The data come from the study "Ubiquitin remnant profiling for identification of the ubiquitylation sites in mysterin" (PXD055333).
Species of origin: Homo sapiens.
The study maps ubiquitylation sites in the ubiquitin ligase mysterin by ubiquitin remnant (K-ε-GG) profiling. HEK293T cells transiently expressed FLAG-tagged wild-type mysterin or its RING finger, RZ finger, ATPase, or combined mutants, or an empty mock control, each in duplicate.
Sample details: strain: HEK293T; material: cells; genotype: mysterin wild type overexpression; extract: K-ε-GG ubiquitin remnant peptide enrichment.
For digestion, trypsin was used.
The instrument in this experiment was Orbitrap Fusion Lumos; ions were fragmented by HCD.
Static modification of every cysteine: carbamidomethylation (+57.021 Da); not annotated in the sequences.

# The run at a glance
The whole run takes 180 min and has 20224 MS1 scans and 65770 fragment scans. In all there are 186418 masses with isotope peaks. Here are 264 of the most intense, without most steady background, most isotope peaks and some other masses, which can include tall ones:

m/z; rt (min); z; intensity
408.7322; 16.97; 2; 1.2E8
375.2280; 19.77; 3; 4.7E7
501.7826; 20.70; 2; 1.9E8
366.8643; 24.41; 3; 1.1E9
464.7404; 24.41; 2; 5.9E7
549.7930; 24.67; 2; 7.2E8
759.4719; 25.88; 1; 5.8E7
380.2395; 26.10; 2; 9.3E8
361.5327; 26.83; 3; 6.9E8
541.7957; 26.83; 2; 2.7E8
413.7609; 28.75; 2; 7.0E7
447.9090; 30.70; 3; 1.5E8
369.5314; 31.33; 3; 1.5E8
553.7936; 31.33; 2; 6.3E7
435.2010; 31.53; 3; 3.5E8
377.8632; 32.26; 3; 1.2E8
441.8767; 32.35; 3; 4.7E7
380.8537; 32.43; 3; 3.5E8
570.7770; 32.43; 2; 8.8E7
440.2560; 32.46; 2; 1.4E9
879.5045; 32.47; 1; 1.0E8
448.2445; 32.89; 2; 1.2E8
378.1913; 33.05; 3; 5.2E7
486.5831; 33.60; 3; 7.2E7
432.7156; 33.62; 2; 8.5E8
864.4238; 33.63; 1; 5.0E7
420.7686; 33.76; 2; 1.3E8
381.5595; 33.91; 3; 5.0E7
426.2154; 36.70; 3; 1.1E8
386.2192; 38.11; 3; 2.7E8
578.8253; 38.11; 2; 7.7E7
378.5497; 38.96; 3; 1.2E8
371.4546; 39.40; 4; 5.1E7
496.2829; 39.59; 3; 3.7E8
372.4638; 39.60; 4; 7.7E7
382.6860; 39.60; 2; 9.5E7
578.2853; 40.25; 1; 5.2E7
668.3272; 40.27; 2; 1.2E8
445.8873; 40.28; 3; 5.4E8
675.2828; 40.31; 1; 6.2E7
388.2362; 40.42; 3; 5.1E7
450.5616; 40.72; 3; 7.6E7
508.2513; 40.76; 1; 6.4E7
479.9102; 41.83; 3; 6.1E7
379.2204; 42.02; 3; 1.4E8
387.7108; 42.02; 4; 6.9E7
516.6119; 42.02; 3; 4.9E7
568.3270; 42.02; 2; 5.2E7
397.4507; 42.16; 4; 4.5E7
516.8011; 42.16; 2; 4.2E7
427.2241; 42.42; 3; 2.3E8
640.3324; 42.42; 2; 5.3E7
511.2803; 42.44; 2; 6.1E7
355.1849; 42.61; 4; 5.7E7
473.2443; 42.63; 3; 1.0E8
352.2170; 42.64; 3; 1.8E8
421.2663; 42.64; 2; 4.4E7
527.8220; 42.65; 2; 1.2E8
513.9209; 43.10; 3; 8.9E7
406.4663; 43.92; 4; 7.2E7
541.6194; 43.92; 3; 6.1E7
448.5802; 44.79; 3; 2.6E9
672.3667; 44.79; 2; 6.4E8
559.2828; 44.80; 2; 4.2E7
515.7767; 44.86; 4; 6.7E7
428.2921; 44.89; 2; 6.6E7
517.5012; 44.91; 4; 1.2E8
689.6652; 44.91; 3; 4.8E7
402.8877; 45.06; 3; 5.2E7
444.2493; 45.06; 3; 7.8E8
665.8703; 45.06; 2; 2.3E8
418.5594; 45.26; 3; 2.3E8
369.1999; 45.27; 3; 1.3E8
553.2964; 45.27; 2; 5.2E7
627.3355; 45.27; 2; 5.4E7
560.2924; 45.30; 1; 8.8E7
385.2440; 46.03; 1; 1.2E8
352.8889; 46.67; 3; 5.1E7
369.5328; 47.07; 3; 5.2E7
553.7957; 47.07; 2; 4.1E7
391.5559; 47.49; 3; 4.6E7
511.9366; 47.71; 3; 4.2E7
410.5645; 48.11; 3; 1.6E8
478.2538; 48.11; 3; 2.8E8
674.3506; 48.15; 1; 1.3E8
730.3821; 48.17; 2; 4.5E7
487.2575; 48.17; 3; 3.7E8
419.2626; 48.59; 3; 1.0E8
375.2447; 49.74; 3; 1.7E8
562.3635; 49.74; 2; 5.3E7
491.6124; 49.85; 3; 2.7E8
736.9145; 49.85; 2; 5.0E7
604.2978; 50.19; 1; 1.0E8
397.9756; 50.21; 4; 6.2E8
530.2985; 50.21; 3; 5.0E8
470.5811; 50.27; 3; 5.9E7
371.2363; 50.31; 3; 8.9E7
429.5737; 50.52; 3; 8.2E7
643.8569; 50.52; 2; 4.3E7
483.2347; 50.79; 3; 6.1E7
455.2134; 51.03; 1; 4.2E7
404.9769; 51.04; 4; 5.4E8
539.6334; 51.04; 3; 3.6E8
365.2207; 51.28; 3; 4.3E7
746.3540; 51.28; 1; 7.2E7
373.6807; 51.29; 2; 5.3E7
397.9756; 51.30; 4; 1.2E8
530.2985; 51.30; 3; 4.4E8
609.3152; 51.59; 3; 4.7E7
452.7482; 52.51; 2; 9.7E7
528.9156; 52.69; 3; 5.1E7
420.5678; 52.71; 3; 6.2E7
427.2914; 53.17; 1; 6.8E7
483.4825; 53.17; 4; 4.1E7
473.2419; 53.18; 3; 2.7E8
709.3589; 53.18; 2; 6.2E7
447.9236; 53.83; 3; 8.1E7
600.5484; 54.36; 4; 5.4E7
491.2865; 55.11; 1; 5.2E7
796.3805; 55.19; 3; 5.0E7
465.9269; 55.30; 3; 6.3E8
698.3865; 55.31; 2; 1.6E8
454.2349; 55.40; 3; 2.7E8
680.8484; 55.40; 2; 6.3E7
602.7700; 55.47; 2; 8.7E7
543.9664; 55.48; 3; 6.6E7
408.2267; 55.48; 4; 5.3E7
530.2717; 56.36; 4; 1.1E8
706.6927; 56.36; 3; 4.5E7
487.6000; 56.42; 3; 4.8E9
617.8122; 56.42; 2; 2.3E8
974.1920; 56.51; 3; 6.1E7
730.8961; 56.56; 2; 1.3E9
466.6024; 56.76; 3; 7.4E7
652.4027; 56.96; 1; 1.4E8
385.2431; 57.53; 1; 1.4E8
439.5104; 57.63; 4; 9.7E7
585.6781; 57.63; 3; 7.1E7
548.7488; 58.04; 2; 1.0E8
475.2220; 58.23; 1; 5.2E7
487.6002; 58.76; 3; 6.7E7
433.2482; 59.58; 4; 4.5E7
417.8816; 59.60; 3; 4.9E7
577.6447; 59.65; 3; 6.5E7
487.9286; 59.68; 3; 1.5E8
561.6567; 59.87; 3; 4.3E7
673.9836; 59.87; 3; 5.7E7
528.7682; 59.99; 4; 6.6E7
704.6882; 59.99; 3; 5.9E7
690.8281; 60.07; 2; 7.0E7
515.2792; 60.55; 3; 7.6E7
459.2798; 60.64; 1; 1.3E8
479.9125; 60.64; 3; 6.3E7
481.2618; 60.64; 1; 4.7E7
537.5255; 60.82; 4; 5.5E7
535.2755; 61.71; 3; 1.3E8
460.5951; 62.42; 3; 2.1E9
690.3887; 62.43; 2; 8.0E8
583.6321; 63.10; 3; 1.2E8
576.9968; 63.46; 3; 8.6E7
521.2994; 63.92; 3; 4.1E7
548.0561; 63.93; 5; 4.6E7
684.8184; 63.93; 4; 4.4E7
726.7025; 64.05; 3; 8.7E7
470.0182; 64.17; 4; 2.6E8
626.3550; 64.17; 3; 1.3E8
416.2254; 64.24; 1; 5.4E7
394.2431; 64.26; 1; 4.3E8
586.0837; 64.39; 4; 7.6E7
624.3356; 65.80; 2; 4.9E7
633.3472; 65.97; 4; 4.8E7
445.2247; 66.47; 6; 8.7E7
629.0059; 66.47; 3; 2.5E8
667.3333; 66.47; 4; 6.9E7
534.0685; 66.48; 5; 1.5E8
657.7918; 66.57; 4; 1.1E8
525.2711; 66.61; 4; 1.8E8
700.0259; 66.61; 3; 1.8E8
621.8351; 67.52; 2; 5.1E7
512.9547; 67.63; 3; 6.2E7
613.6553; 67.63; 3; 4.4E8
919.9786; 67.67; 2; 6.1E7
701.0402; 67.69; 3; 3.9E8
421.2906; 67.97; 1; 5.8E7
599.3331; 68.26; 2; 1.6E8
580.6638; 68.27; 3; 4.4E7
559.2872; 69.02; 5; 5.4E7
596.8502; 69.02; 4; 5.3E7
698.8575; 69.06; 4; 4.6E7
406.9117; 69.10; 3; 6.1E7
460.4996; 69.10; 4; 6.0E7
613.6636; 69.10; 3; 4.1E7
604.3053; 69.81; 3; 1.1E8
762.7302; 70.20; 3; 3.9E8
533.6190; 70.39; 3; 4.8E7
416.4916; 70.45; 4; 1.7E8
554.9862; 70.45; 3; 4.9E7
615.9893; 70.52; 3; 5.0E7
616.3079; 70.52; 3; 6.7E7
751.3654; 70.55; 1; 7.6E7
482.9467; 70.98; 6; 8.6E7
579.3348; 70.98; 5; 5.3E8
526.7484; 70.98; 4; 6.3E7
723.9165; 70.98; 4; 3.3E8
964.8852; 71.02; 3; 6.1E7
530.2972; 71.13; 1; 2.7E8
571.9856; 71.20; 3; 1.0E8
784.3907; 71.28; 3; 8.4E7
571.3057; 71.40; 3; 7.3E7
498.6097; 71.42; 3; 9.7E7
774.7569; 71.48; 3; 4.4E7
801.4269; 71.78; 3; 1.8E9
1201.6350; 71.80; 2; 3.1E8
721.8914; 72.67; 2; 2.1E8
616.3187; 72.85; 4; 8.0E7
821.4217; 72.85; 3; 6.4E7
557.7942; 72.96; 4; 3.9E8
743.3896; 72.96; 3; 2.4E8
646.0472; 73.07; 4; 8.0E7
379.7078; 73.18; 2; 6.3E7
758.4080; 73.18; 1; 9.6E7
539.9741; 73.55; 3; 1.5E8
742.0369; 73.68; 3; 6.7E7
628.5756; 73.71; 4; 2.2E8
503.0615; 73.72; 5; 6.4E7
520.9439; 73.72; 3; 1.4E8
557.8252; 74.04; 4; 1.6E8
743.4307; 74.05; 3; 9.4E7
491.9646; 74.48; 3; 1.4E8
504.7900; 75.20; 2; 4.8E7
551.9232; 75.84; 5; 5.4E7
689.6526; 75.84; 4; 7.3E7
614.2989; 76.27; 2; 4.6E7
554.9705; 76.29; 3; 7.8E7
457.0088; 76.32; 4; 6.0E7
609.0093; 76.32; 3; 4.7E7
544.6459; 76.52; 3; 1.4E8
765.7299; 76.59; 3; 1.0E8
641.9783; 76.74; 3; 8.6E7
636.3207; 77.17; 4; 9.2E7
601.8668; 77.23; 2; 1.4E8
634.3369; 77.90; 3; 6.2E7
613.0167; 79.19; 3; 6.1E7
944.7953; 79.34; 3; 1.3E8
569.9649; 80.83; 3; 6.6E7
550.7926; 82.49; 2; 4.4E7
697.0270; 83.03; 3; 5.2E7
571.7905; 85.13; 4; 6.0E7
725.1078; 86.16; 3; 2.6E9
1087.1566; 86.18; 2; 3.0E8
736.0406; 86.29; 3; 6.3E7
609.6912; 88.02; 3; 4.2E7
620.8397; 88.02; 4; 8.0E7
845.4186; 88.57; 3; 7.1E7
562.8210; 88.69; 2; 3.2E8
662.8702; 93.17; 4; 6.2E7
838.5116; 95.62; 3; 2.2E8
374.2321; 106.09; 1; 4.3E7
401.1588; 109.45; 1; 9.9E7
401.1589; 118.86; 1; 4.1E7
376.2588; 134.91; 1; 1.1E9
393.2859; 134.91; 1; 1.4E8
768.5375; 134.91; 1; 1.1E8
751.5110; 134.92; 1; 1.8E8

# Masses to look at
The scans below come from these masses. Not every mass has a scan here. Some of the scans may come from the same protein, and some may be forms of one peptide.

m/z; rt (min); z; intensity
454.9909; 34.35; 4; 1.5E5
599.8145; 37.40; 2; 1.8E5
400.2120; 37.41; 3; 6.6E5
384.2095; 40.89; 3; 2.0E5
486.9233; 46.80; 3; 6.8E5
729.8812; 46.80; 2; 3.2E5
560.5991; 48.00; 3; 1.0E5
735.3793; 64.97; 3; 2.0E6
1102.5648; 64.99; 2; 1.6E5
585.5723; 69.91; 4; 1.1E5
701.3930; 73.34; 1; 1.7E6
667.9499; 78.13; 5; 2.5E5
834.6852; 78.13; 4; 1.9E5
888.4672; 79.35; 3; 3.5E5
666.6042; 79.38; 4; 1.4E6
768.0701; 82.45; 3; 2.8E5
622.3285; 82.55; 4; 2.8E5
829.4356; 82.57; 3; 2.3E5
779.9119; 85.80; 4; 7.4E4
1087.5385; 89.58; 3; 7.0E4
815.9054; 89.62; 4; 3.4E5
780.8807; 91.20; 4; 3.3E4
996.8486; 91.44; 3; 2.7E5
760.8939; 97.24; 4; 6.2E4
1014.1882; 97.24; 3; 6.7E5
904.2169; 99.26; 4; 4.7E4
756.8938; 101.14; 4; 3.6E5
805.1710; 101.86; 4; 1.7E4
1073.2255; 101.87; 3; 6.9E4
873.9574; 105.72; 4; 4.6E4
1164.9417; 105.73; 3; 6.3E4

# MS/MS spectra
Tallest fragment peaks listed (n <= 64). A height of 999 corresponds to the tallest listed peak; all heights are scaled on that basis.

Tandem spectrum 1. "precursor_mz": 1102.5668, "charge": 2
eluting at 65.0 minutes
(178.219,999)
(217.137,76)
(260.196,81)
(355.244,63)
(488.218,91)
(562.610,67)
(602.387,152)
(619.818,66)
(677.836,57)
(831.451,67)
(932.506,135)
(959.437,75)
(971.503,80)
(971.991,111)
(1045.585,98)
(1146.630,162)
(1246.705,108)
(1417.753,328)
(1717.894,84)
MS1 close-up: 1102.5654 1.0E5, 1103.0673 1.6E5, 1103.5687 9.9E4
Plausible peptides: {"MIQDGK(gg)GDVTITNDGATILK": "90%"}
Fragment annotation:
(178.219,999) "?"
(217.137,76) "a_2+"
(260.196,81) "y_2+"
(355.244,63) "?"
(488.218,91) "b_4+"
(562.610,67) "?"
(602.387,152) "y_6+"
(619.818,66) "?"
(677.836,57) "?"
(831.451,67) "y_8+"
(932.506,135) "y_9+"
(959.437,75) "b_8+"
(971.503,80) "y_18-H2O++"
(971.991,111) "y_18-NH3++"
(1045.585,98) "y_10+"
(1146.630,162) "y_11+"
(1246.705,108) "?"
(1417.753,328) "y_14+"
(1717.894,84) "?"

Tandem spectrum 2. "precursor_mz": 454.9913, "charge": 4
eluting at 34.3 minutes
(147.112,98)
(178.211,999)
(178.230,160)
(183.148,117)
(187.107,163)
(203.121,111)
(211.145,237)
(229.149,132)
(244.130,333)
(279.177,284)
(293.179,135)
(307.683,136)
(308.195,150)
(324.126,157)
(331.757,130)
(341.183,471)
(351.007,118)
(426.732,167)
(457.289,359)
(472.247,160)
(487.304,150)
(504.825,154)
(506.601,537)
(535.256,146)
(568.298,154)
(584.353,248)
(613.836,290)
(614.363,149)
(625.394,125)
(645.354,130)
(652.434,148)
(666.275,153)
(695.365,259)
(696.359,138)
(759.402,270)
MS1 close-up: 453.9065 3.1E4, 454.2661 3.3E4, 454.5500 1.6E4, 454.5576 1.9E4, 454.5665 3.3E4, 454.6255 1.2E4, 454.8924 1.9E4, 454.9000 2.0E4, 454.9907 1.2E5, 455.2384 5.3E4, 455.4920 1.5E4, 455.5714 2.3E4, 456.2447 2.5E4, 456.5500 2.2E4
Plausible peptides: {"GK(gg)GAYQDRDKPAQIR": "70%"}
Fragment annotation:
(147.112,98) "?"
(178.211,999) "?"
(178.230,160) "?"
(183.148,117) "?"
(187.107,163) "?"
(203.121,111) "?"
(211.145,237) "?"
(229.149,132) "?"
(244.130,333) "?"
(279.177,284) "?"
(293.179,135) "?"
(307.683,136) "?"
(308.195,150) "?"
(324.126,157) "?"
(331.757,130) "?"
(341.183,471) "DKP internal"
(351.007,118) "?"
(426.732,167) "?"
(457.289,359) "?"
(472.247,160) "?"
(487.304,150) "y_4+"
(504.825,154) "?"
(506.601,537) "y_13+++"
(535.256,146) "?"
(568.298,154) "?"
(584.353,248) "y_5+"
(613.836,290) "y_10++"
(614.363,149) "?"
(625.394,125) "?"
(645.354,130) "?"
(652.434,148) "?"
(666.275,153) "?"
(695.365,259) "y_11++"
(696.359,138) "?"
(759.402,270) "y_13++"

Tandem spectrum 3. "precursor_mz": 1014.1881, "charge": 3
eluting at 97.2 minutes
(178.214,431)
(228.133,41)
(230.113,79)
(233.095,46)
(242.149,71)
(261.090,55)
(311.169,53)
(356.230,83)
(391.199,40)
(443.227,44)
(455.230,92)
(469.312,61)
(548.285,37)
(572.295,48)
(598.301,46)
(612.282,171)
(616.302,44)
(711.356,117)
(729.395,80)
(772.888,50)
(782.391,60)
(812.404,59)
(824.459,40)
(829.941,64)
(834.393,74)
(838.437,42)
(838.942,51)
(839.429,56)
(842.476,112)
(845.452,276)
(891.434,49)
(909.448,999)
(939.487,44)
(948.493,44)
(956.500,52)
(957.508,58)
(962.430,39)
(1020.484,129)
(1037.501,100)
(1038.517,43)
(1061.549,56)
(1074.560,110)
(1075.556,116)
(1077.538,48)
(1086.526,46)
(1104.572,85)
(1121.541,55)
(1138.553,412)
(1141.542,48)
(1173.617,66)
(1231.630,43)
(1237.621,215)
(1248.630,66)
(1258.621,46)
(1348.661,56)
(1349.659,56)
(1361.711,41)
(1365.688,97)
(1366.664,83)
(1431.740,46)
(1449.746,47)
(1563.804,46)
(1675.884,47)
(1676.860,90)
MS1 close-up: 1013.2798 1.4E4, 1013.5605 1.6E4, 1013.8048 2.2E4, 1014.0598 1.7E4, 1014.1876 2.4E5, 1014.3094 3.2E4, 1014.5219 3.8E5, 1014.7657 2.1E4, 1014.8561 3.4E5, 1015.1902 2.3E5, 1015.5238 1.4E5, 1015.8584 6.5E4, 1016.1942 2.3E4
Plausible peptides: {"EMLK(gg)LLDFGSLSNLQVTQPTVGM(ox)NFK": "99%"}
Fragment annotation:
(178.214,431) "?"
(228.133,41) "NL internal"
(230.113,79) "TQ internal"
(233.095,46) "a_2+"
(242.149,71) "LQ internal"
(261.090,55) "b_2+"
(311.169,53) "?"
(356.230,83) "LK(gg) internal"
(391.199,40) "y_3-NH3+"
(443.227,44) "SNLQ internal"
(455.230,92) "y_8++"
(469.312,61) "LK(gg)L internal"
(548.285,37) "y_5-CH4SO+"
(572.295,48) "b_9-H2O++"
(598.301,46) "b_4-H2O+"
(612.282,171) "y_5+"
(616.302,44) "b_4+"
(711.356,117) "y_6+"
(729.395,80) "b_5+"
(772.888,50) "b_13-H2O++"
(782.391,60) "?"
(812.404,59) "y_7+"
(824.459,40) "b_6-H2O+"
(829.941,64) "?"
(834.393,74) "?"
(838.437,42) "b_14++"
(838.942,51) "b_14++ isotope"
(839.429,56) "?"
(842.476,112) "b_6+"
(845.452,276) "y_8-CH4SO+"
(891.434,49) "y_8-H2O+"
(909.448,999) "y_8+"
(939.487,44) "b_7-H2O+"
(948.493,44) "?"
(956.500,52) "?"
(957.508,58) "b_7+"
(962.430,39) "?"
(1020.484,129) "y_9-NH3+"
(1037.501,100) "y_9+"
(1038.517,43) "?"
(1061.549,56) "?"
(1074.560,110) "y_10-CH4SO+"
(1075.556,116) "y_10-CH4SO+ isotope"
(1077.538,48) "?"
(1086.526,46) "?"
(1104.572,85) "b_8+"
(1121.541,55) "y_10-NH3+"
(1138.553,412) "y_10+"
(1141.542,48) "?"
(1173.617,66) "y_11-CH4SO+"
(1231.630,43) "?"
(1237.621,215) "y_11+"
(1248.630,66) "b_10+"
(1258.621,46) "?"
(1348.661,56) "y_12-NH3+"
(1349.659,56) "y_12-NH3+ isotope"
(1361.711,41) "b_11+"
(1365.688,97) "y_12+"
(1366.664,83) "?"
(1431.740,46) "?"
(1449.746,47) "?"
(1563.804,46) "?"
(1675.884,47) "b_14+"
(1676.860,90) "?"

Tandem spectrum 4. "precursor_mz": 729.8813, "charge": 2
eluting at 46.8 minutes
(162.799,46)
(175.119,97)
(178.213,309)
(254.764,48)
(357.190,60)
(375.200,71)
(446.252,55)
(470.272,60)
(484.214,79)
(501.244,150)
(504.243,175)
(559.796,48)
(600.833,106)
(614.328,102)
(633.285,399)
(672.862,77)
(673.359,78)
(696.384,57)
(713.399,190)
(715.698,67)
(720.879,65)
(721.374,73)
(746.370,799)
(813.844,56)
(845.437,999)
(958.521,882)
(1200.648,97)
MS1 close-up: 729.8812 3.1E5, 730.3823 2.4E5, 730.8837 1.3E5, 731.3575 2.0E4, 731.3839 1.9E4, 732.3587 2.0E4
Plausible peptides: {"GSNK(gg)LVIEEAER": "99%"}
Fragment annotation:
(162.799,46) "?"
(175.119,97) "y_1+"
(178.213,309) "?"
(254.764,48) "?"
(357.190,60) "y_3-H2O+"
(375.200,71) "y_3+"
(446.252,55) "?"
(470.272,60) "NK(gg)L internal"
(484.214,79) "b_4-NH3+"
(501.244,150) "b_4+"
(504.243,175) "y_4+"
(559.796,48) "?"
(600.833,106) "y_9++"
(614.328,102) "b_5+"
(633.285,399) "y_5+"
(672.862,77) "?"
(673.359,78) "?"
(696.384,57) "?"
(713.399,190) "b_6+"
(715.698,67) "?"
(720.879,65) "prec-H2O++"
(721.374,73) "prec-NH3++"
(746.370,799) "y_6+"
(813.844,56) "?"
(845.437,999) "y_7+"
(958.521,882) "y_8+"
(1200.648,97) "y_9+"

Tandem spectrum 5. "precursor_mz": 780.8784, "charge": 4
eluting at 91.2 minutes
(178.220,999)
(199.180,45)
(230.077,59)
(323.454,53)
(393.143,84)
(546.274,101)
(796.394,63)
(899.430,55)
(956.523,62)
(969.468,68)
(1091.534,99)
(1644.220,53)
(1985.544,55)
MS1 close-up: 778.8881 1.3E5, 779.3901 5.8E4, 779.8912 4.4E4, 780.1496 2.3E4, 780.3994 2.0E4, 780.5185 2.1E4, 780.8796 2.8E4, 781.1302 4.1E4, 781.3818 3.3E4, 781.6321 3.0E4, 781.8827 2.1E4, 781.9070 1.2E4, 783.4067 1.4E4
Plausible peptides: {"DNYVPEVSALDQEIIEVDPDTK(gg)EM(ox)LK": "55%"}
Fragment annotation:
(178.220,999) "?"
(199.180,45) "?"
(230.077,59) "b_2+"
(323.454,53) "?"
(393.143,84) "b_3+"
(546.274,101) "y_8++"
(796.394,63) "?"
(899.430,55) "?"
(956.523,62) "?"
(969.468,68) "?"
(1091.534,99) "y_8+"
(1644.220,53) "?"
(1985.544,55) "?"

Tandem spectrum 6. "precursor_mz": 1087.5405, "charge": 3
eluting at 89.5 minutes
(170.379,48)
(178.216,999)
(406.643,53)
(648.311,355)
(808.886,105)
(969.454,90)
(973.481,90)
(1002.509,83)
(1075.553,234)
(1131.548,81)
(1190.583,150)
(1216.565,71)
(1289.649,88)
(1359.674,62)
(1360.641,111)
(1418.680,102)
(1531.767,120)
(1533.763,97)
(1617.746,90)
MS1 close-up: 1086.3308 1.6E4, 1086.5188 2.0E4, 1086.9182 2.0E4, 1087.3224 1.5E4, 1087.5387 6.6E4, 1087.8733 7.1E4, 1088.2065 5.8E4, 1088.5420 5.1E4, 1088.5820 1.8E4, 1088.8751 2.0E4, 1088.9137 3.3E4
Plausible peptides: {"RDNYVPEVSALDQEIIEVDPDTK(gg)EMLK": "90%"}
Fragment annotation:
(170.379,48) "?"
(178.216,999) "?"
(406.643,53) "?"
(648.311,355) "b_5+"
(808.886,105) "b_14++"
(969.454,90) "?"
(973.481,90) "b_8+"
(1002.509,83) "?"
(1075.553,234) "y_8+"
(1131.548,81) "b_10+"
(1190.583,150) "y_9+"
(1216.565,71) "?"
(1289.649,88) "y_10+"
(1359.674,62) "b_12+"
(1360.641,111) "?"
(1418.680,102) "y_11+"
(1531.767,120) "y_12+"
(1533.763,97) "?"
(1617.746,90) "?"

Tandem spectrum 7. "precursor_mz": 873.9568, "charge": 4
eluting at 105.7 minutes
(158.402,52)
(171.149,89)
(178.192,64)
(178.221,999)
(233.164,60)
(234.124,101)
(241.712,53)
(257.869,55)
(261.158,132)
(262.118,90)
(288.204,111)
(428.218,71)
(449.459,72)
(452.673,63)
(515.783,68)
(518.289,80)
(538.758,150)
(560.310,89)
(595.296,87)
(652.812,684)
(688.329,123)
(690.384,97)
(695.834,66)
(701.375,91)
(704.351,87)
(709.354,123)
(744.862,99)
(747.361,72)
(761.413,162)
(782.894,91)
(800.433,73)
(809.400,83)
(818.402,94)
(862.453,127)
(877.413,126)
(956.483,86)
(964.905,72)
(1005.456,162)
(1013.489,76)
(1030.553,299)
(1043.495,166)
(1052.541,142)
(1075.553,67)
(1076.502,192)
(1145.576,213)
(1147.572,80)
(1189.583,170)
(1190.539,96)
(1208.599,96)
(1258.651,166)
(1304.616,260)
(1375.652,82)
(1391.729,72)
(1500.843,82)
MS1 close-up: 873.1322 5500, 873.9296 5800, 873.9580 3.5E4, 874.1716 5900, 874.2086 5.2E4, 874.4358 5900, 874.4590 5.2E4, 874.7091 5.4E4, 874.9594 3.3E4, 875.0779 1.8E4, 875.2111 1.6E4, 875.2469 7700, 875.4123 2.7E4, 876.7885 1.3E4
Plausible peptides: {"VVSQYSSLLSPMSVNAVMK(gg)VIDPATATSVDLR": "90%"}
Fragment annotation:
(158.402,52) "?"
(171.149,89) "a_2+"
(178.192,64) "?"
(178.221,999) "?"
(233.164,60) "?"
(234.124,101) "?"
(241.712,53) "?"
(257.869,55) "?"
(261.158,132) "?"
(262.118,90) "?"
(288.204,111) "y_2+"
(428.218,71) "?"
(449.459,72) "?"
(452.673,63) "?"
(515.783,68) "y_10++"
(518.289,80) "?"
(538.758,150) "?"
(560.310,89) "?"
(595.296,87) "?"
(652.812,684) "?"
(688.329,123) "?"
(690.384,97) "y_6+"
(695.834,66) "?"
(701.375,91) "?"
(704.351,87) "?"
(709.354,123) "?"
(744.862,99) "?"
(747.361,72) "?"
(761.413,162) "y_7+"
(782.894,91) "?"
(800.433,73) "y_14++"
(809.400,83) "?"
(818.402,94) "?"
(862.453,127) "y_8+"
(877.413,126) "?"
(956.483,86) "?"
(964.905,72) "?"
(1005.456,162) "?"
(1013.489,76) "?"
(1030.553,299) "y_10+"
(1043.495,166) "?"
(1052.541,142) "?"
(1075.553,67) "?"
(1076.502,192) "?"
(1145.576,213) "y_11+"
(1147.572,80) "?"
(1189.583,170) "?"
(1190.539,96) "?"
(1208.599,96) "?"
(1258.651,166) "y_12+"
(1304.616,260) "?"
(1375.652,82) "?"
(1391.729,72) "?"
(1500.843,82) "?"

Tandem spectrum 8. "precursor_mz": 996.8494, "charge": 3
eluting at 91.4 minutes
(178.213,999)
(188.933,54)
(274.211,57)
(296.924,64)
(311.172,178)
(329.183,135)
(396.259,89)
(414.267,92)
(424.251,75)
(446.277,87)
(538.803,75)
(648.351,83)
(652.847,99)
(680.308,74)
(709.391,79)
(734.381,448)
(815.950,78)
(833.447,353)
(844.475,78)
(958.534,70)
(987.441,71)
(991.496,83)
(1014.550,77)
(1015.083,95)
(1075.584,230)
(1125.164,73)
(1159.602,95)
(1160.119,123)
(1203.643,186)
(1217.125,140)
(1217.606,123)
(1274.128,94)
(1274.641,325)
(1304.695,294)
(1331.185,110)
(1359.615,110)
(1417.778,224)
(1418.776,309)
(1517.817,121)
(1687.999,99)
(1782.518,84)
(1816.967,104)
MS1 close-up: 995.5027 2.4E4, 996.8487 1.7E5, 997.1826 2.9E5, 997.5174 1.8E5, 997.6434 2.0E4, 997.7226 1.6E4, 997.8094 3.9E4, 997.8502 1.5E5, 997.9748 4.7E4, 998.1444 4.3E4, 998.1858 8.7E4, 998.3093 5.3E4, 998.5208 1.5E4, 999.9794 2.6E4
Plausible peptides: {"LGGTIDDCELVEGLVLTQK(gg)VSNSGITR": "90%"}
Fragment annotation:
(178.213,999) "?"
(188.933,54) "?"
(274.211,57) "?"
(296.924,64) "?"
(311.172,178) "b_4-H2O+"
(329.183,135) "b_4+"
(396.259,89) "?"
(414.267,92) "?"
(424.251,75) "b_5-H2O+"
(446.277,87) "y_4+"
(538.803,75) "?"
(648.351,83) "?"
(652.847,99) "y_11++"
(680.308,74) "?"
(709.391,79) "y_12++"
(734.381,448) "y_7+"
(815.950,78) "?"
(833.447,353) "y_8+"
(844.475,78) "?"
(958.534,70) "?"
(987.441,71) "?"
(991.496,83) "?"
(1014.550,77) "?"
(1015.083,95) "?"
(1075.584,230) "y_9+"
(1125.164,73) "?"
(1159.602,95) "?"
(1160.119,123) "?"
(1203.643,186) "y_10+"
(1217.125,140) "?"
(1217.606,123) "?"
(1274.128,94) "y_22++"
(1274.641,325) "?"
(1304.695,294) "y_11+"
(1331.185,110) "?"
(1359.615,110) "b_13+"
(1417.778,224) "y_12+"
(1418.776,309) "y_12+ isotope"
(1517.817,121) "?"
(1687.999,99) "?"
(1782.518,84) "?"
(1816.967,104) "?"

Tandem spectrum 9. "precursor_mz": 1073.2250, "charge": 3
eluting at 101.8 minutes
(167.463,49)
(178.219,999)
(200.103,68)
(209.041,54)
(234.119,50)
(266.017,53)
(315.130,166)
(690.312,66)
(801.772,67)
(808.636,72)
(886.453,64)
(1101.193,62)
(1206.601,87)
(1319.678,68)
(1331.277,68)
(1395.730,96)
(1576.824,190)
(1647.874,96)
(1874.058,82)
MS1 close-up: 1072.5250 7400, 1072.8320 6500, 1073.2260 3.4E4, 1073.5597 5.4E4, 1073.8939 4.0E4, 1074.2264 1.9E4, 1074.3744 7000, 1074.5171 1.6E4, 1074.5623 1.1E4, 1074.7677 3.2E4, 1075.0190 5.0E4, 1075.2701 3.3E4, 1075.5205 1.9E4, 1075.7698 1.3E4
Plausible peptides: {"AQDIEAGDGTTSVVIIAGSLLDSCTK(gg)LLQK": "90%"}
Fragment annotation:
(167.463,49) "?"
(178.219,999) "?"
(200.103,68) "b_2+"
(209.041,54) "?"
(234.119,50) "?"
(266.017,53) "?"
(315.130,166) "b_3+"
(690.312,66) "?"
(801.772,67) "?"
(808.636,72) "?"
(886.453,64) "?"
(1101.193,62) "?"
(1206.601,87) "y_9+"
(1319.678,68) "y_10+"
(1331.277,68) "?"
(1395.730,96) "y_26++"
(1576.824,190) "y_13+"
(1647.874,96) "y_14+"
(1874.058,82) "y_16+"

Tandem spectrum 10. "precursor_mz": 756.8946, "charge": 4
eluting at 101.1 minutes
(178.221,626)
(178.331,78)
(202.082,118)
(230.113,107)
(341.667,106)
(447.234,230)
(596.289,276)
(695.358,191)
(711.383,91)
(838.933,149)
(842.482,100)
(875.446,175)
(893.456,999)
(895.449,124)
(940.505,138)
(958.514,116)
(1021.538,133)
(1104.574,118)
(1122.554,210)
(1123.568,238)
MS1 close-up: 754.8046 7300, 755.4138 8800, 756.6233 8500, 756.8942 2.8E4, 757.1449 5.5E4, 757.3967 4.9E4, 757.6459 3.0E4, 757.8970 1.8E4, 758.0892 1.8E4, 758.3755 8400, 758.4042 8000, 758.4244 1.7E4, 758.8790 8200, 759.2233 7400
Against scan 3, this peptide measures about 15.99 Da lighter. Recurring here: that scan's b_6+ and b_8+. Moved by the same mass, divided by the ion's charge: that scan's y_5+ to 596.289, y_6+ to 695.358, y_8+ to 893.456, y_8++ to 447.234, y_10+ to 1122.554.
Plausible peptides: {"EMLK(gg)LLDFGSLSNLQVTQPTVGMNFK": "60%"}
Fragment annotation:
(178.221,626) "?"
(178.331,78) "?"
(202.082,118) "SN internal"
(230.113,107) "TQ internal"
(341.667,106) "?"
(447.234,230) "y_8++"
(596.289,276) "y_5+"
(695.358,191) "y_6+"
(711.383,91) "b_5-H2O+"
(838.933,149) "?"
(842.482,100) "b_6+"
(875.446,175) "y_8-H2O+"
(893.456,999) "y_8+"
(895.449,124) "?"
(940.505,138) "?"
(958.514,116) "?"
(1021.538,133) "?"
(1104.574,118) "b_8+"
(1122.554,210) "y_10+"
(1123.568,238) "y_10+ isotope"

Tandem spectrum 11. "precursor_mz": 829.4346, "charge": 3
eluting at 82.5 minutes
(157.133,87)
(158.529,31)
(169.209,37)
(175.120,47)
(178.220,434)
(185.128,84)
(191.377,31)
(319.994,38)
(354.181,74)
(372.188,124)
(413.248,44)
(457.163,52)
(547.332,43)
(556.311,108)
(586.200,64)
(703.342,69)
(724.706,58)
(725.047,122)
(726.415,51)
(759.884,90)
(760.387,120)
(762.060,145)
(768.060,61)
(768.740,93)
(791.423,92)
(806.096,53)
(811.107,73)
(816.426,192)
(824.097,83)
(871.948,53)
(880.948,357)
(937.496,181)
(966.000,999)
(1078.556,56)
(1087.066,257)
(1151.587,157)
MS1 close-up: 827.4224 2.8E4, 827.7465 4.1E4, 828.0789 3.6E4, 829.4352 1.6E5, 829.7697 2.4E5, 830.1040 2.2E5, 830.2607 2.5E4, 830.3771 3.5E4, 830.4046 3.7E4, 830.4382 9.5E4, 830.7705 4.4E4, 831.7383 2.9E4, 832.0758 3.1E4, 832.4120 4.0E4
Plausible peptides: {"ALEK(gg)GIEILTDMSRPVELSDR": "90%"}
Fragment annotation:
(157.133,87) "a_2+"
(158.529,31) "?"
(169.209,37) "?"
(175.120,47) "y_1+"
(178.220,434) "?"
(185.128,84) "b_2+"
(191.377,31) "?"
(319.994,38) "?"
(354.181,74) "EK(gg)-H2O internal"
(372.188,124) "EK(gg) internal"
(413.248,44) "K(gg)GI internal"
(457.163,52) "?"
(547.332,43) "?"
(556.311,108) "b_4+"
(586.200,64) "?"
(703.342,69) "y_12++"
(724.706,58) "?"
(725.047,122) "y_18+++"
(726.415,51) "b_6+"
(759.884,90) "y_13++"
(760.387,120) "y_13++ isotope"
(762.060,145) "?"
(768.060,61) "y_19+++"
(768.740,93) "?"
(791.423,92) "?"
(806.096,53) "?"
(811.107,73) "?"
(816.426,192) "y_14++"
(824.097,83) "?"
(871.948,53) "y_15-H2O++"
(880.948,357) "y_15++"
(937.496,181) "y_16++"
(966.000,999) "y_17++"
(1078.556,56) "y_18-NH3++"
(1087.066,257) "y_18++"
(1151.587,157) "y_19++"

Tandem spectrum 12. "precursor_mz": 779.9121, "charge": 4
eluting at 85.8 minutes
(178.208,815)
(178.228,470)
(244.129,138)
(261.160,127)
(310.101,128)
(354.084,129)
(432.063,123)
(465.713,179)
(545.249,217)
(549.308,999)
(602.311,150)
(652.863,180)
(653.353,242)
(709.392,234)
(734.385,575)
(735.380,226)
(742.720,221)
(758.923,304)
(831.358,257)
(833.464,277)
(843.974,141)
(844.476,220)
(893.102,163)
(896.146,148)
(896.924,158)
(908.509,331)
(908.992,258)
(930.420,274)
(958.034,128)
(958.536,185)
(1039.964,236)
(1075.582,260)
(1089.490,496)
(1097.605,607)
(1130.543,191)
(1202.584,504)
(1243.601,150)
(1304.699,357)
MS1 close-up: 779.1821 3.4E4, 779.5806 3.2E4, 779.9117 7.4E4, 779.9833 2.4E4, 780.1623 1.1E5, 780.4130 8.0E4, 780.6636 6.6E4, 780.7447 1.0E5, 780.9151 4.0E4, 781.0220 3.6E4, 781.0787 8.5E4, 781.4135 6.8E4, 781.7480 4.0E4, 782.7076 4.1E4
Compared with scan 8, this peptide measures about 128.09 Da heavier. The peaks in common include scan 8's y_7+, y_8+, y_9+, y_11+ and y_12++.
Plausible peptides: {"KLGGTIDDCELVEGLVLTQK(gg)VSNSGITR": "90%"}
Fragment annotation:
(178.208,815) "?"
(178.228,470) "?"
(244.129,138) "?"
(261.160,127) "?"
(310.101,128) "?"
(354.084,129) "?"
(432.063,123) "?"
(465.713,179) "?"
(545.249,217) "b_10++"
(549.308,999) "?"
(602.311,150) "?"
(652.863,180) "?"
(653.353,242) "?"
(709.392,234) "y_12++"
(734.385,575) "y_7+"
(735.380,226) "?"
(742.720,221) "?"
(758.923,304) "y_13++"
(831.358,257) "?"
(833.464,277) "y_8+"
(843.974,141) "y_15++"
(844.476,220) "y_15++ isotope"
(893.102,163) "?"
(896.146,148) "?"
(896.924,158) "?"
(908.509,331) "y_16++"
(908.992,258) "?"
(930.420,274) "?"
(958.034,128) "y_17++"
(958.536,185) "y_17++ isotope"
(1039.964,236) "?"
(1075.582,260) "y_9+"
(1089.490,496) "b_10+"
(1097.605,607) "?"
(1130.543,191) "?"
(1202.584,504) "b_11+"
(1243.601,150) "?"
(1304.699,357) "y_11+"

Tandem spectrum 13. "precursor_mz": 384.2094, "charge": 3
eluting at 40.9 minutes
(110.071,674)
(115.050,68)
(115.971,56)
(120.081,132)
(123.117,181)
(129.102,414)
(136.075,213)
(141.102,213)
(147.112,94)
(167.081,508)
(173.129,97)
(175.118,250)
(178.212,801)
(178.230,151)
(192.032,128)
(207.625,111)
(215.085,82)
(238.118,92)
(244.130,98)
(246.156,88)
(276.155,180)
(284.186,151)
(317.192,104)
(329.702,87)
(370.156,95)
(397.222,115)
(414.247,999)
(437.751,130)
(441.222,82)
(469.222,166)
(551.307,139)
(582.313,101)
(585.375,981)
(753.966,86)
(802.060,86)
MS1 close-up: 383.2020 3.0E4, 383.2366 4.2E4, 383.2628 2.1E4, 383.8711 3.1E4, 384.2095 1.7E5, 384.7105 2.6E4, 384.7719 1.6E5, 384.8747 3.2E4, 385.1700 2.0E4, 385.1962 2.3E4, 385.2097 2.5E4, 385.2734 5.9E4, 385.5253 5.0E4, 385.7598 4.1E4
Plausible peptides: {"QMQVLHPAAR": "99%"}
Fragment annotation:
(110.071,674) "Imm-H"
(115.050,68) "?"
(115.971,56) "?"
(120.081,132) "?"
(123.117,181) "?"
(129.102,414) "?"
(136.075,213) "?"
(141.102,213) "?"
(147.112,94) "?"
(167.081,508) "?"
(173.129,97) "?"
(175.118,250) "y_1+"
(178.212,801) "?"
(178.230,151) "?"
(192.032,128) "?"
(207.625,111) "y_4++"
(215.085,82) "?"
(238.118,92) "?"
(244.130,98) "?"
(246.156,88) "y_2+"
(276.155,180) "y_5++"
(284.186,151) "?"
(317.192,104) "y_3+"
(329.702,87) "?"
(370.156,95) "b_3-H2O+"
(397.222,115) "y_4-NH3+"
(414.247,999) "y_4+"
(437.751,130) "y_8-NH3++"
(441.222,82) "?"
(469.222,166) "b_4-H2O+"
(551.307,139) "y_5+"
(582.313,101) "b_5-H2O+"
(585.375,981) "?"
(753.966,86) "?"
(802.060,86) "?"

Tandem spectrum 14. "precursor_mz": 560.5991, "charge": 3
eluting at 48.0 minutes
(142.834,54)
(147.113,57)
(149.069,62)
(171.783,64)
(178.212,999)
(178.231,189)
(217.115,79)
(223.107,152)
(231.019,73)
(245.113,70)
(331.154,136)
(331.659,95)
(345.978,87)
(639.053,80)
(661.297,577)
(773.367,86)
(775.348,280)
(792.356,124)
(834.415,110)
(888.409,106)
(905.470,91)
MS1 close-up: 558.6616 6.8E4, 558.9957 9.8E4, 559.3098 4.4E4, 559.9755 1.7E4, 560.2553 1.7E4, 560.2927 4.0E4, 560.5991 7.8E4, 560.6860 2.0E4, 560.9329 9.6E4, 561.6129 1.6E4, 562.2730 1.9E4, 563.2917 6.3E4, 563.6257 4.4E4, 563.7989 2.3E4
Plausible peptides: {"SYK(gg)NNALNPEEMR": "90%"}
Fragment annotation:
(142.834,54) "?"
(147.113,57) "?"
(149.069,62) "?"
(171.783,64) "?"
(178.212,999) "?"
(178.231,189) "?"
(217.115,79) "?"
(223.107,152) "a_2+"
(231.019,73) "?"
(245.113,70) "?"
(331.154,136) "y_5++"
(331.659,95) "?"
(345.978,87) "?"
(639.053,80) "?"
(661.297,577) "y_5+"
(773.367,86) "?"
(775.348,280) "y_6+"
(792.356,124) "b_6+"
(834.415,110) "?"
(888.409,106) "y_7+"
(905.470,91) "?"

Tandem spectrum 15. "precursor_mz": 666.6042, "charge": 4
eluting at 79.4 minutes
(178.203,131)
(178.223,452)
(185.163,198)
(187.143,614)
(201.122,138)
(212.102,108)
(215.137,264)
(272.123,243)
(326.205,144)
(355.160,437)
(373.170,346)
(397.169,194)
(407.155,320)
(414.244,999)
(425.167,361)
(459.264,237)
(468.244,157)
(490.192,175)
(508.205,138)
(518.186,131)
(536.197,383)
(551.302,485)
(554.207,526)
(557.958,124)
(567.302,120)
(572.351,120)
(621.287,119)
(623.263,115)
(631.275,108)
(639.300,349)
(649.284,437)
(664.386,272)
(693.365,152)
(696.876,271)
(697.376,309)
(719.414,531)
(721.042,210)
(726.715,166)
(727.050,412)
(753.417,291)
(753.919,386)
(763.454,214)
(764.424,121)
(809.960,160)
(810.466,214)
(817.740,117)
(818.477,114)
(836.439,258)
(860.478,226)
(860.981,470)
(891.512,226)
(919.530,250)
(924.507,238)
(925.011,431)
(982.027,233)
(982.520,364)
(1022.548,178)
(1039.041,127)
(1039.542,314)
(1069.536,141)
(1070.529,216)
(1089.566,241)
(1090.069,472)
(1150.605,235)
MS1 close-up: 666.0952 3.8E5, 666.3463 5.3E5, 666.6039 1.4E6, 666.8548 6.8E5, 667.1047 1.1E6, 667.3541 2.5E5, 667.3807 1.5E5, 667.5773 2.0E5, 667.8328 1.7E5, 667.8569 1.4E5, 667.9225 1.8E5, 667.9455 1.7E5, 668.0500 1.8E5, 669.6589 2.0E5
Plausible peptides: {"GDVTITNDGATILK(gg)QMQVLHPAAR": "99%"}
Fragment annotation:
(178.203,131) "?"
(178.223,452) "?"
(185.163,198) "?"
(187.143,614) "?"
(201.122,138) "?"
(212.102,108) "?"
(215.137,264) "?"
(272.123,243) "b_3+"
(326.205,144) "?"
(355.160,437) "b_4-H2O+"
(373.170,346) "b_4+"
(397.169,194) "?"
(407.155,320) "?"
(414.244,999) "y_4+"
(425.167,361) "?"
(459.264,237) "?"
(468.244,157) "b_5-H2O+"
(490.192,175) "?"
(508.205,138) "?"
(518.186,131) "?"
(536.197,383) "?"
(551.302,485) "y_5+"
(554.207,526) "?"
(557.958,124) "?"
(567.302,120) "y_10-NH3++"
(572.351,120) "?"
(621.287,119) "?"
(623.263,115) "?"
(631.275,108) "?"
(639.300,349) "?"
(649.284,437) "?"
(664.386,272) "y_6+"
(693.365,152) "?"
(696.876,271) "y_11++"
(697.376,309) "y_11++ isotope"
(719.414,531) "?"
(721.042,210) "?"
(726.715,166) "y_19+++"
(727.050,412) "y_19+++ isotope"
(753.417,291) "y_12++"
(753.919,386) "y_12++ isotope"
(763.454,214) "y_7+"
(764.424,121) "?"
(809.960,160) "y_13++"
(810.466,214) "y_13++ isotope"
(817.740,117) "?"
(818.477,114) "?"
(836.439,258) "?"
(860.478,226) "y_14++"
(860.981,470) "?"
(891.512,226) "y_8+"
(919.530,250) "?"
(924.507,238) "y_16++"
(925.011,431) "y_16++ isotope"
(982.027,233) "y_17++"
(982.520,364) "y_17++ isotope"
(1022.548,178) "y_9+"
(1039.041,127) "y_18++"
(1039.542,314) "?"
(1069.536,141) "?"
(1070.529,216) "?"
(1089.566,241) "y_19++"
(1090.069,472) "y_19++ isotope"
(1150.605,235) "y_10+"

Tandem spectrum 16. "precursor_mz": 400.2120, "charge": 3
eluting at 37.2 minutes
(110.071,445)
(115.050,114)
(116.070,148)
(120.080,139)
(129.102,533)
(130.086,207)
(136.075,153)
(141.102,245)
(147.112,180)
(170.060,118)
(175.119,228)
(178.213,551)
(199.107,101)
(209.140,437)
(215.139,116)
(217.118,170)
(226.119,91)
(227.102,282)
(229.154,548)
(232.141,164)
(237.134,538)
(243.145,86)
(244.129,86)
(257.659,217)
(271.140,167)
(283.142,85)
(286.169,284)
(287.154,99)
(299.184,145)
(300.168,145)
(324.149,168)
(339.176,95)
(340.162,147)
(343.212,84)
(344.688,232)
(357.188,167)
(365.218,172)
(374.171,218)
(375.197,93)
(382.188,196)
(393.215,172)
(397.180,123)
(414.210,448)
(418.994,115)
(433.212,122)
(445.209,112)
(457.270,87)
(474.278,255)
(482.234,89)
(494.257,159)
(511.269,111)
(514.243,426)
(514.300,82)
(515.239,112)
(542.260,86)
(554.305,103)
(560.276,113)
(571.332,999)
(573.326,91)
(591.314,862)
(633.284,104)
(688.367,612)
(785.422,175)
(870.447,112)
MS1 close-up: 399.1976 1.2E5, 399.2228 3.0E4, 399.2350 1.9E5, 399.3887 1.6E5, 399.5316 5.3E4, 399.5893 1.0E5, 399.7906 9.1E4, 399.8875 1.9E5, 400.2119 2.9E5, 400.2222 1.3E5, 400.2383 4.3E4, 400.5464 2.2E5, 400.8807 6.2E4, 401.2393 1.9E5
Plausible peptides: {"GK(gg)NPPPEFAK": "99%"}
Fragment annotation:
(110.071,445) "?"
(115.050,114) "?"
(116.070,148) "?"
(120.080,139) "Imm-F"
(129.102,533) "y_1-H2O+"
(130.086,207) "y_1-NH3+"
(136.075,153) "?"
(141.102,245) "?"
(147.112,180) "y_1+"
(170.060,118) "?"
(175.119,228) "?"
(178.213,551) "?"
(199.107,101) "?"
(209.140,437) "?"
(215.139,116) "?"
(217.118,170) "?"
(226.119,91) "?"
(227.102,282) "?"
(229.154,548) "?"
(232.141,164) "?"
(237.134,538) "?"
(243.145,86) "?"
(244.129,86) "?"
(257.659,217) "?"
(271.140,167) "?"
(283.142,85) "b_2-NH3+"
(286.169,284) "?"
(287.154,99) "y_5-H2O++"
(299.184,145) "?"
(300.168,145) "b_2+"
(324.149,168) "?"
(339.176,95) "?"
(340.162,147) "?"
(343.212,84) "?"
(344.688,232) "y_6++"
(357.188,167) "?"
(365.218,172) "y_3+"
(374.171,218) "PEF internal"
(375.197,93) "?"
(382.188,196) "?"
(393.215,172) "y_7++"
(397.180,123) "b_3-NH3+"
(414.210,448) "b_3+"
(418.994,115) "?"
(433.212,122) "?"
(445.209,112) "PEFA internal"
(457.270,87) "?"
(474.278,255) "?"
(482.234,89) "b_8-H2O++"
(494.257,159) "y_4+"
(511.269,111) "b_4+"
(514.243,426) "?"
(514.300,82) "?"
(515.239,112) "?"
(542.260,86) "PPEFA internal"
(554.305,103) "?"
(560.276,113) "?"
(571.332,999) "?"
(573.326,91) "?"
(591.314,862) "y_5+"
(633.284,104) "?"
(688.367,612) "y_6+"
(785.422,175) "y_7+"
(870.447,112) "?"

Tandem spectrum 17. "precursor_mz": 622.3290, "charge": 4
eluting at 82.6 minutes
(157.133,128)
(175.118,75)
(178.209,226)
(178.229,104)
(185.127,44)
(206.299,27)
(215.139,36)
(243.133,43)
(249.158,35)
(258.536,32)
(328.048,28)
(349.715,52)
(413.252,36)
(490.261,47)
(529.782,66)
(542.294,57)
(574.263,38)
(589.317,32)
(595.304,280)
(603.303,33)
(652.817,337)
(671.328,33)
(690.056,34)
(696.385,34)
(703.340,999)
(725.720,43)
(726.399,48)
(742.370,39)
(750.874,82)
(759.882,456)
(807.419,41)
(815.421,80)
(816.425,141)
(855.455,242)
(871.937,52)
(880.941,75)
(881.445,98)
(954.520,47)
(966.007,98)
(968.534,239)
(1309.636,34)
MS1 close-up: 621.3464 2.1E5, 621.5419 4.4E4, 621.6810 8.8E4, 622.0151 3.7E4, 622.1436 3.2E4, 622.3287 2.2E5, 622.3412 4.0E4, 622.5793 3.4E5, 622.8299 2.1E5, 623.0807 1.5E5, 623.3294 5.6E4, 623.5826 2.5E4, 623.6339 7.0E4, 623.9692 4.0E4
Same neutral mass as scan 11, at another charge and at about the same time. Recurring here: that scan's b_2+, y_1+, y_12++, y_13++, y_14++, y_15++ and y_17++.
Plausible peptides: {"ALEK(gg)GIEILTDMSRPVELSDR": "99%"}
Fragment annotation:
(157.133,128) "a_2+"
(175.118,75) "y_1+"
(178.209,226) "?"
(178.229,104) "?"
(185.127,44) "b_2+"
(206.299,27) "?"
(215.139,36) "LT internal"
(243.133,43) "LE internal"
(249.158,35) "?"
(258.536,32) "?"
(328.048,28) "?"
(349.715,52) "?"
(413.252,36) "K(gg)GI internal"
(490.261,47) "y_4+"
(529.782,66) "y_9++"
(542.294,57) "LEK(gg)G internal"
(574.263,38) "?"
(589.317,32) "?"
(595.304,280) "y_10++"
(603.303,33) "?"
(652.817,337) "y_11++"
(671.328,33) "?"
(690.056,34) "?"
(696.385,34) "?"
(703.340,999) "y_12++"
(725.720,43) "?"
(726.399,48) "?"
(742.370,39) "?"
(750.874,82) "y_13-H2O++"
(759.882,456) "y_13++"
(807.419,41) "y_14-H2O++"
(815.421,80) "y_7+"
(816.425,141) "y_14++"
(855.455,242) "b_7+"
(871.937,52) "y_15-H2O++"
(880.941,75) "y_15++"
(881.445,98) "y_15++ isotope"
(954.520,47) "?"
(966.007,98) "y_17++"
(968.534,239) "b_8+"
(1309.636,34) "?"

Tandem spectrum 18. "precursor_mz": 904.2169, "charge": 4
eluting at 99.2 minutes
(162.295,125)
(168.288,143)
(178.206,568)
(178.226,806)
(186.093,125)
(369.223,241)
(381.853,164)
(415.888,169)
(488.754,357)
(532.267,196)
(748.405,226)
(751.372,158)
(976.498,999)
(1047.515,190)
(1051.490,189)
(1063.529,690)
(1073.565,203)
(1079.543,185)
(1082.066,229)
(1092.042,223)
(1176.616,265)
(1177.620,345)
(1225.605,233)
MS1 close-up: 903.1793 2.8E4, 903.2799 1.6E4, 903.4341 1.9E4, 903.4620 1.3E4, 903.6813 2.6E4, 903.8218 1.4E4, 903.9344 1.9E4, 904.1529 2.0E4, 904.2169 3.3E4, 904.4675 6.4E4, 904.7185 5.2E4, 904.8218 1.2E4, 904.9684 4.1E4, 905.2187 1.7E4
Plausible peptides: {"ETLLNSATTSLNSK(gg)VVSQYSSLLSPMSVNAVMK": "60%"}
Fragment annotation:
(162.295,125) "?"
(168.288,143) "?"
(178.206,568) "?"
(178.226,806) "?"
(186.093,125) "?"
(369.223,241) "?"
(381.853,164) "?"
(415.888,169) "?"
(488.754,357) "y_9++"
(532.267,196) "y_10++"
(748.405,226) "y_7+"
(751.372,158) "?"
(976.498,999) "y_9+"
(1047.515,190) "?"
(1051.490,189) "?"
(1063.529,690) "y_10+"
(1073.565,203) "?"
(1079.543,185) "?"
(1082.066,229) "?"
(1092.042,223) "?"
(1176.616,265) "y_11+"
(1177.620,345) "y_11+ isotope"
(1225.605,233) "?"

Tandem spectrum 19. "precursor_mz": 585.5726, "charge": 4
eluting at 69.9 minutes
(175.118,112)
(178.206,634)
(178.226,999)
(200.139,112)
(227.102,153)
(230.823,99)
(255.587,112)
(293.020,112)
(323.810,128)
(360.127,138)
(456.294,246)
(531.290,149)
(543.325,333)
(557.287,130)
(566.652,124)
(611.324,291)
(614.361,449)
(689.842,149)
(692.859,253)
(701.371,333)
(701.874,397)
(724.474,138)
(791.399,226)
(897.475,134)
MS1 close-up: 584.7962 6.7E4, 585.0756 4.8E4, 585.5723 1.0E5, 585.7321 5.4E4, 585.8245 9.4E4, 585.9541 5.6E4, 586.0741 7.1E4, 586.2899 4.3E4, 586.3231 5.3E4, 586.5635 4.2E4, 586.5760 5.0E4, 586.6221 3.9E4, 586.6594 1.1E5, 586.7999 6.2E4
Plausible peptides: {"RLVELLMHNDYK(gg)VASPALR": "90%"}
Fragment annotation:
(175.118,112) "y_1+"
(178.206,634) "?"
(178.226,999) "?"
(200.139,112) "?"
(227.102,153) "?"
(230.823,99) "?"
(255.587,112) "?"
(293.020,112) "?"
(323.810,128) "?"
(360.127,138) "?"
(456.294,246) "y_4+"
(531.290,149) "?"
(543.325,333) "y_5+"
(557.287,130) "?"
(566.652,124) "?"
(611.324,291) "b_10++"
(614.361,449) "y_6+"
(689.842,149) "?"
(692.859,253) "b_11++"
(701.371,333) "?"
(701.874,397) "?"
(724.474,138) "b_6+"
(791.399,226) "?"
(897.475,134) "?"

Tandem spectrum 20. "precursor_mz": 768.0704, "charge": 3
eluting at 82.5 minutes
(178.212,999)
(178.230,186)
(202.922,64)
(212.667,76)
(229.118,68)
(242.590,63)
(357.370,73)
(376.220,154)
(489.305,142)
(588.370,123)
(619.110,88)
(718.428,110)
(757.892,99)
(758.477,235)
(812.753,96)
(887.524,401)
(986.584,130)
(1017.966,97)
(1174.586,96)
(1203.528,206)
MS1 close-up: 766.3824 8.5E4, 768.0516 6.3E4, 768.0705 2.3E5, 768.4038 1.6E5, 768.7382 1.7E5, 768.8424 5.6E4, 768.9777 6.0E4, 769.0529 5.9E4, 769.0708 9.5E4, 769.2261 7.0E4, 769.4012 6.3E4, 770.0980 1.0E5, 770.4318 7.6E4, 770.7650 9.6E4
Plausible peptides: {"K(gg)LGGTIDDCELVEGLVLTQK": "90%"}
Fragment annotation:
(178.212,999) "?"
(178.230,186) "?"
(202.922,64) "?"
(212.667,76) "?"
(229.118,68) "?"
(242.590,63) "?"
(357.370,73) "?"
(376.220,154) "y_3+"
(489.305,142) "y_4+"
(588.370,123) "y_5+"
(619.110,88) "?"
(718.428,110) "?"
(757.892,99) "?"
(758.477,235) "y_7+"
(812.753,96) "?"
(887.524,401) "y_8+"
(986.584,130) "y_9+"
(1017.966,97) "?"
(1174.586,96) "?"
(1203.528,206) "b_10+"

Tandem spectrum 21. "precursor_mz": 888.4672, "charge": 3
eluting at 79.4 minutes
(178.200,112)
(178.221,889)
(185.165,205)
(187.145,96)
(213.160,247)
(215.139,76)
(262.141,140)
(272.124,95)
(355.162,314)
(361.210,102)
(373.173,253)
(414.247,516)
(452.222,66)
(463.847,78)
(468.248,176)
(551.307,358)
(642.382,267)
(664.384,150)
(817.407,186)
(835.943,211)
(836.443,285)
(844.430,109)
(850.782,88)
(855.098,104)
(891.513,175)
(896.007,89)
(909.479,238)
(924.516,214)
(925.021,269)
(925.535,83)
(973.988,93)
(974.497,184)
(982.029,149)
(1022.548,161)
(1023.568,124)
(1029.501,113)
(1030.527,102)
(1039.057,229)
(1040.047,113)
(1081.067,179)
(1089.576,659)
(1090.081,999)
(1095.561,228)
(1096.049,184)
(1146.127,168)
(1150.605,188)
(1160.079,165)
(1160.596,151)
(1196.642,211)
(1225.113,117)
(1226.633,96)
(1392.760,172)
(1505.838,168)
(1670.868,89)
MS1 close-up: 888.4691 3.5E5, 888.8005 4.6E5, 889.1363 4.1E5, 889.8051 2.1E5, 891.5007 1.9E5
Same neutral mass as scan 15, at another charge and at about the same time. Shared peaks include scan 15's y_6+, y_8+, y_9+, y_10+, y_16++, y_17++, y_18++ and y_19++.
Plausible peptides: {"GDVTITNDGATILK(gg)QMQVLHPAAR": "99%"}
Fragment annotation:
(178.200,112) "?"
(178.221,889) "?"
(185.165,205) "VL-CO internal"
(187.145,96) "TI-CO internal"
(213.160,247) "VL internal"
(215.139,76) "TI internal"
(262.141,140) "?"
(272.124,95) "b_3+"
(355.162,314) "b_4-H2O+"
(361.210,102) "?"
(373.173,253) "b_4+"
(414.247,516) "y_4+"
(452.222,66) "?"
(463.847,78) "?"
(468.248,176) "b_5-H2O+"
(551.307,358) "y_5+"
(642.382,267) "?"
(664.384,150) "y_6+"
(817.407,186) "?"
(835.943,211) "?"
(836.443,285) "?"
(844.430,109) "?"
(850.782,88) "?"
(855.098,104) "?"
(891.513,175) "y_8+"
(896.007,89) "y_15++"
(909.479,238) "?"
(924.516,214) "y_16++"
(925.021,269) "y_16++ isotope"
(925.535,83) "?"
(973.988,93) "?"
(974.497,184) "?"
(982.029,149) "y_17++"
(1022.548,161) "y_9+"
(1023.568,124) "?"
(1029.501,113) "?"
(1030.527,102) "y_18-NH3++"
(1039.057,229) "y_18++"
(1040.047,113) "?"
(1081.067,179) "y_19-NH3++"
(1089.576,659) "y_19++"
(1090.081,999) "y_19++ isotope"
(1095.561,228) "?"
(1096.049,184) "?"
(1146.127,168) "y_20++"
(1150.605,188) "y_10+"
(1160.079,165) "?"
(1160.596,151) "?"
(1196.642,211) "y_21++"
(1225.113,117) "?"
(1226.633,96) "?"
(1392.760,172) "y_11+"
(1505.838,168) "y_12+"
(1670.868,89) "?"

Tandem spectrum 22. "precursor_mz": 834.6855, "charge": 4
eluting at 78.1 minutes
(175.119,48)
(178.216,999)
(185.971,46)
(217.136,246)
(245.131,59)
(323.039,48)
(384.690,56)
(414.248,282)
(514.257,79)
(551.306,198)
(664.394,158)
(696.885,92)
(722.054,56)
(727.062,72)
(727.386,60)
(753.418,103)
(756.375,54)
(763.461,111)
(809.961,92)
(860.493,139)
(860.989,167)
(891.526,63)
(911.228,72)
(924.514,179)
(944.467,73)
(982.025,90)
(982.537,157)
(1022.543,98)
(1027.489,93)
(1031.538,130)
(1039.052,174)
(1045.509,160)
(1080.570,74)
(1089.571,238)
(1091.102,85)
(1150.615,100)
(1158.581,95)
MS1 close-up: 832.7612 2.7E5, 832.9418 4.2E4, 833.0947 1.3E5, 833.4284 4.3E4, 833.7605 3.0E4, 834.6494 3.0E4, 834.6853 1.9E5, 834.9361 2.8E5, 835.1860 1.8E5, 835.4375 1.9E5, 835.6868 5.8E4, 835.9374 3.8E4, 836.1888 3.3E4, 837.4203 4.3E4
Compared with scan 15, this peptide measures about 672.33 Da heavier. Recurring here: scan 15's y_11++, y_12++, y_13++, y_14++, y_16++, y_17++, y_18++ and y_19++. Moved by the same mass: scan 15's b_3+ to 944.467 (b_9+ here), b_4+ to 1045.509 (b_10+ here).
Plausible peptides: {"MIQDGKGDVTITNDGATILK(gg)QMQVLHPAAR": "99%"}
Fragment annotation:
(175.119,48) "y_1+"
(178.216,999) "?"
(185.971,46) "?"
(217.136,246) "a_2+"
(245.131,59) "b_2+"
(323.039,48) "?"
(384.690,56) "?"
(414.248,282) "y_4+"
(514.257,79) "b_10-H2O++"
(551.306,198) "y_5+"
(664.394,158) "y_6+"
(696.885,92) "y_11++"
(722.054,56) "?"
(727.062,72) "?"
(727.386,60) "?"
(753.418,103) "y_12++"
(756.375,54) "?"
(763.461,111) "y_7+"
(809.961,92) "y_13++"
(860.493,139) "y_14++"
(860.989,167) "y_14++ isotope"
(891.526,63) "y_8+"
(911.228,72) "?"
(924.514,179) "y_16++"
(944.467,73) "b_9+"
(982.025,90) "y_17++"
(982.537,157) "?"
(1022.543,98) "y_9+"
(1027.489,93) "b_10-H2O+"
(1031.538,130) "?"
(1039.052,174) "y_18++"
(1045.509,160) "b_10+"
(1080.570,74) "y_19-H2O++"
(1089.571,238) "y_19++"
(1091.102,85) "?"
(1150.615,100) "y_10+"
(1158.581,95) "b_11+"

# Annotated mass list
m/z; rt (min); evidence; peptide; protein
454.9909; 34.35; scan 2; GK(gg)GAYQDRDKPAQIR (uncertain); CCT4, if the peptide is right
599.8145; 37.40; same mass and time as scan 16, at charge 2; GK(gg)NPPPEFAK; KPNA6
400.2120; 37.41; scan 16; GK(gg)NPPPEFAK; KPNA6
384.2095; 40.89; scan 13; QMQVLHPAAR; CCT4
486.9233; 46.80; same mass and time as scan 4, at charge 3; GSNK(gg)LVIEEAER; CCT4
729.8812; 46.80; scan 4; GSNK(gg)LVIEEAER; CCT4
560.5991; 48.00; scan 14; SYK(gg)NNALNPEEMR; KPNA6
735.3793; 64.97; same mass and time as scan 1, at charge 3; MIQDGK(gg)GDVTITNDGATILK; CCT4
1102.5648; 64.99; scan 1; MIQDGK(gg)GDVTITNDGATILK; CCT4
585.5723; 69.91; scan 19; RLVELLMHNDYK(gg)VASPALR; KPNA6
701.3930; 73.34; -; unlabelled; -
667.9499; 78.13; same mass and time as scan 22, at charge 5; MIQDGKGDVTITNDGATILK(gg)QMQVLHPAAR; CCT4
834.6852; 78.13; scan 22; MIQDGKGDVTITNDGATILK(gg)QMQVLHPAAR; CCT4
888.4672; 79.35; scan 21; GDVTITNDGATILK(gg)QMQVLHPAAR; CCT4
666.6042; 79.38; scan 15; GDVTITNDGATILK(gg)QMQVLHPAAR; CCT4
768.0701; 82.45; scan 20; K(gg)LGGTIDDCELVEGLVLTQK; CCT4
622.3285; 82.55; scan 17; ALEK(gg)GIEILTDMSRPVELSDR; CCT4
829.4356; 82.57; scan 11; ALEK(gg)GIEILTDMSRPVELSDR; CCT4
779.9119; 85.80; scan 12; KLGGTIDDCELVEGLVLTQK(gg)VSNSGITR; CCT4
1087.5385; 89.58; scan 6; RDNYVPEVSALDQEIIEVDPDTK(gg)EMLK; RPS17
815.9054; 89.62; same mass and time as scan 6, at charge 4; RDNYVPEVSALDQEIIEVDPDTK(gg)EMLK; RPS17
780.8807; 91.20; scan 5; DNYVPEVSALDQEIIEVDPDTK(gg)EM(ox)LK (uncertain); RPS17, if the peptide is right
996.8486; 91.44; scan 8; LGGTIDDCELVEGLVLTQK(gg)VSNSGITR; CCT4
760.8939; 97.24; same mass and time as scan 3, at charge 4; EMLK(gg)LLDFGSLSNLQVTQPTVGM(ox)NFK; RPS17
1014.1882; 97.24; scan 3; EMLK(gg)LLDFGSLSNLQVTQPTVGM(ox)NFK; RPS17
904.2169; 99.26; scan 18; ETLLNSATTSLNSK(gg)VVSQYSSLLSPMSVNAVMK (uncertain); CCT4, if the peptide is right
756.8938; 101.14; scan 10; EMLK(gg)LLDFGSLSNLQVTQPTVGMNFK (uncertain); RPS17, if the peptide is right
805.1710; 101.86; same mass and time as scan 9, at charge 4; AQDIEAGDGTTSVVIIAGSLLDSCTK(gg)LLQK; CCT4
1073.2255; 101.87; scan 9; AQDIEAGDGTTSVVIIAGSLLDSCTK(gg)LLQK; CCT4
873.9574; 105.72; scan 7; VVSQYSSLLSPMSVNAVMK(gg)VIDPATATSVDLR; CCT4
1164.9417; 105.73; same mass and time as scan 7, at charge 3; VVSQYSSLLSPMSVNAVMK(gg)VIDPATATSVDLR; CCT4

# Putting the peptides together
- Scans 1, 4, 7, 8, 9, 11, 12, 13, 15, 17, 20, 21 and 22: 11 peptides of T-complex protein 1 subunit delta (CCT4, P50991). These scans cover residues 60-89, 97-126, 140-160, 175-206, 213-240 and 392-403 of its 539 residues. Scans 2 and 18 may belong here too.
- Scans 3 and 6: 2 peptides of Small ribosomal subunit protein eS17 (RPS17, P08708). These scans cover residues 81-129 of its 135 residues. Scans 5 and 10 may belong here too.
- Scans 14, 16 and 19: 3 peptides of Importin subunit alpha-7 (KPNA6, O60684). These scans cover residues 16-28, 240-249 and 298-316 of its 536 residues.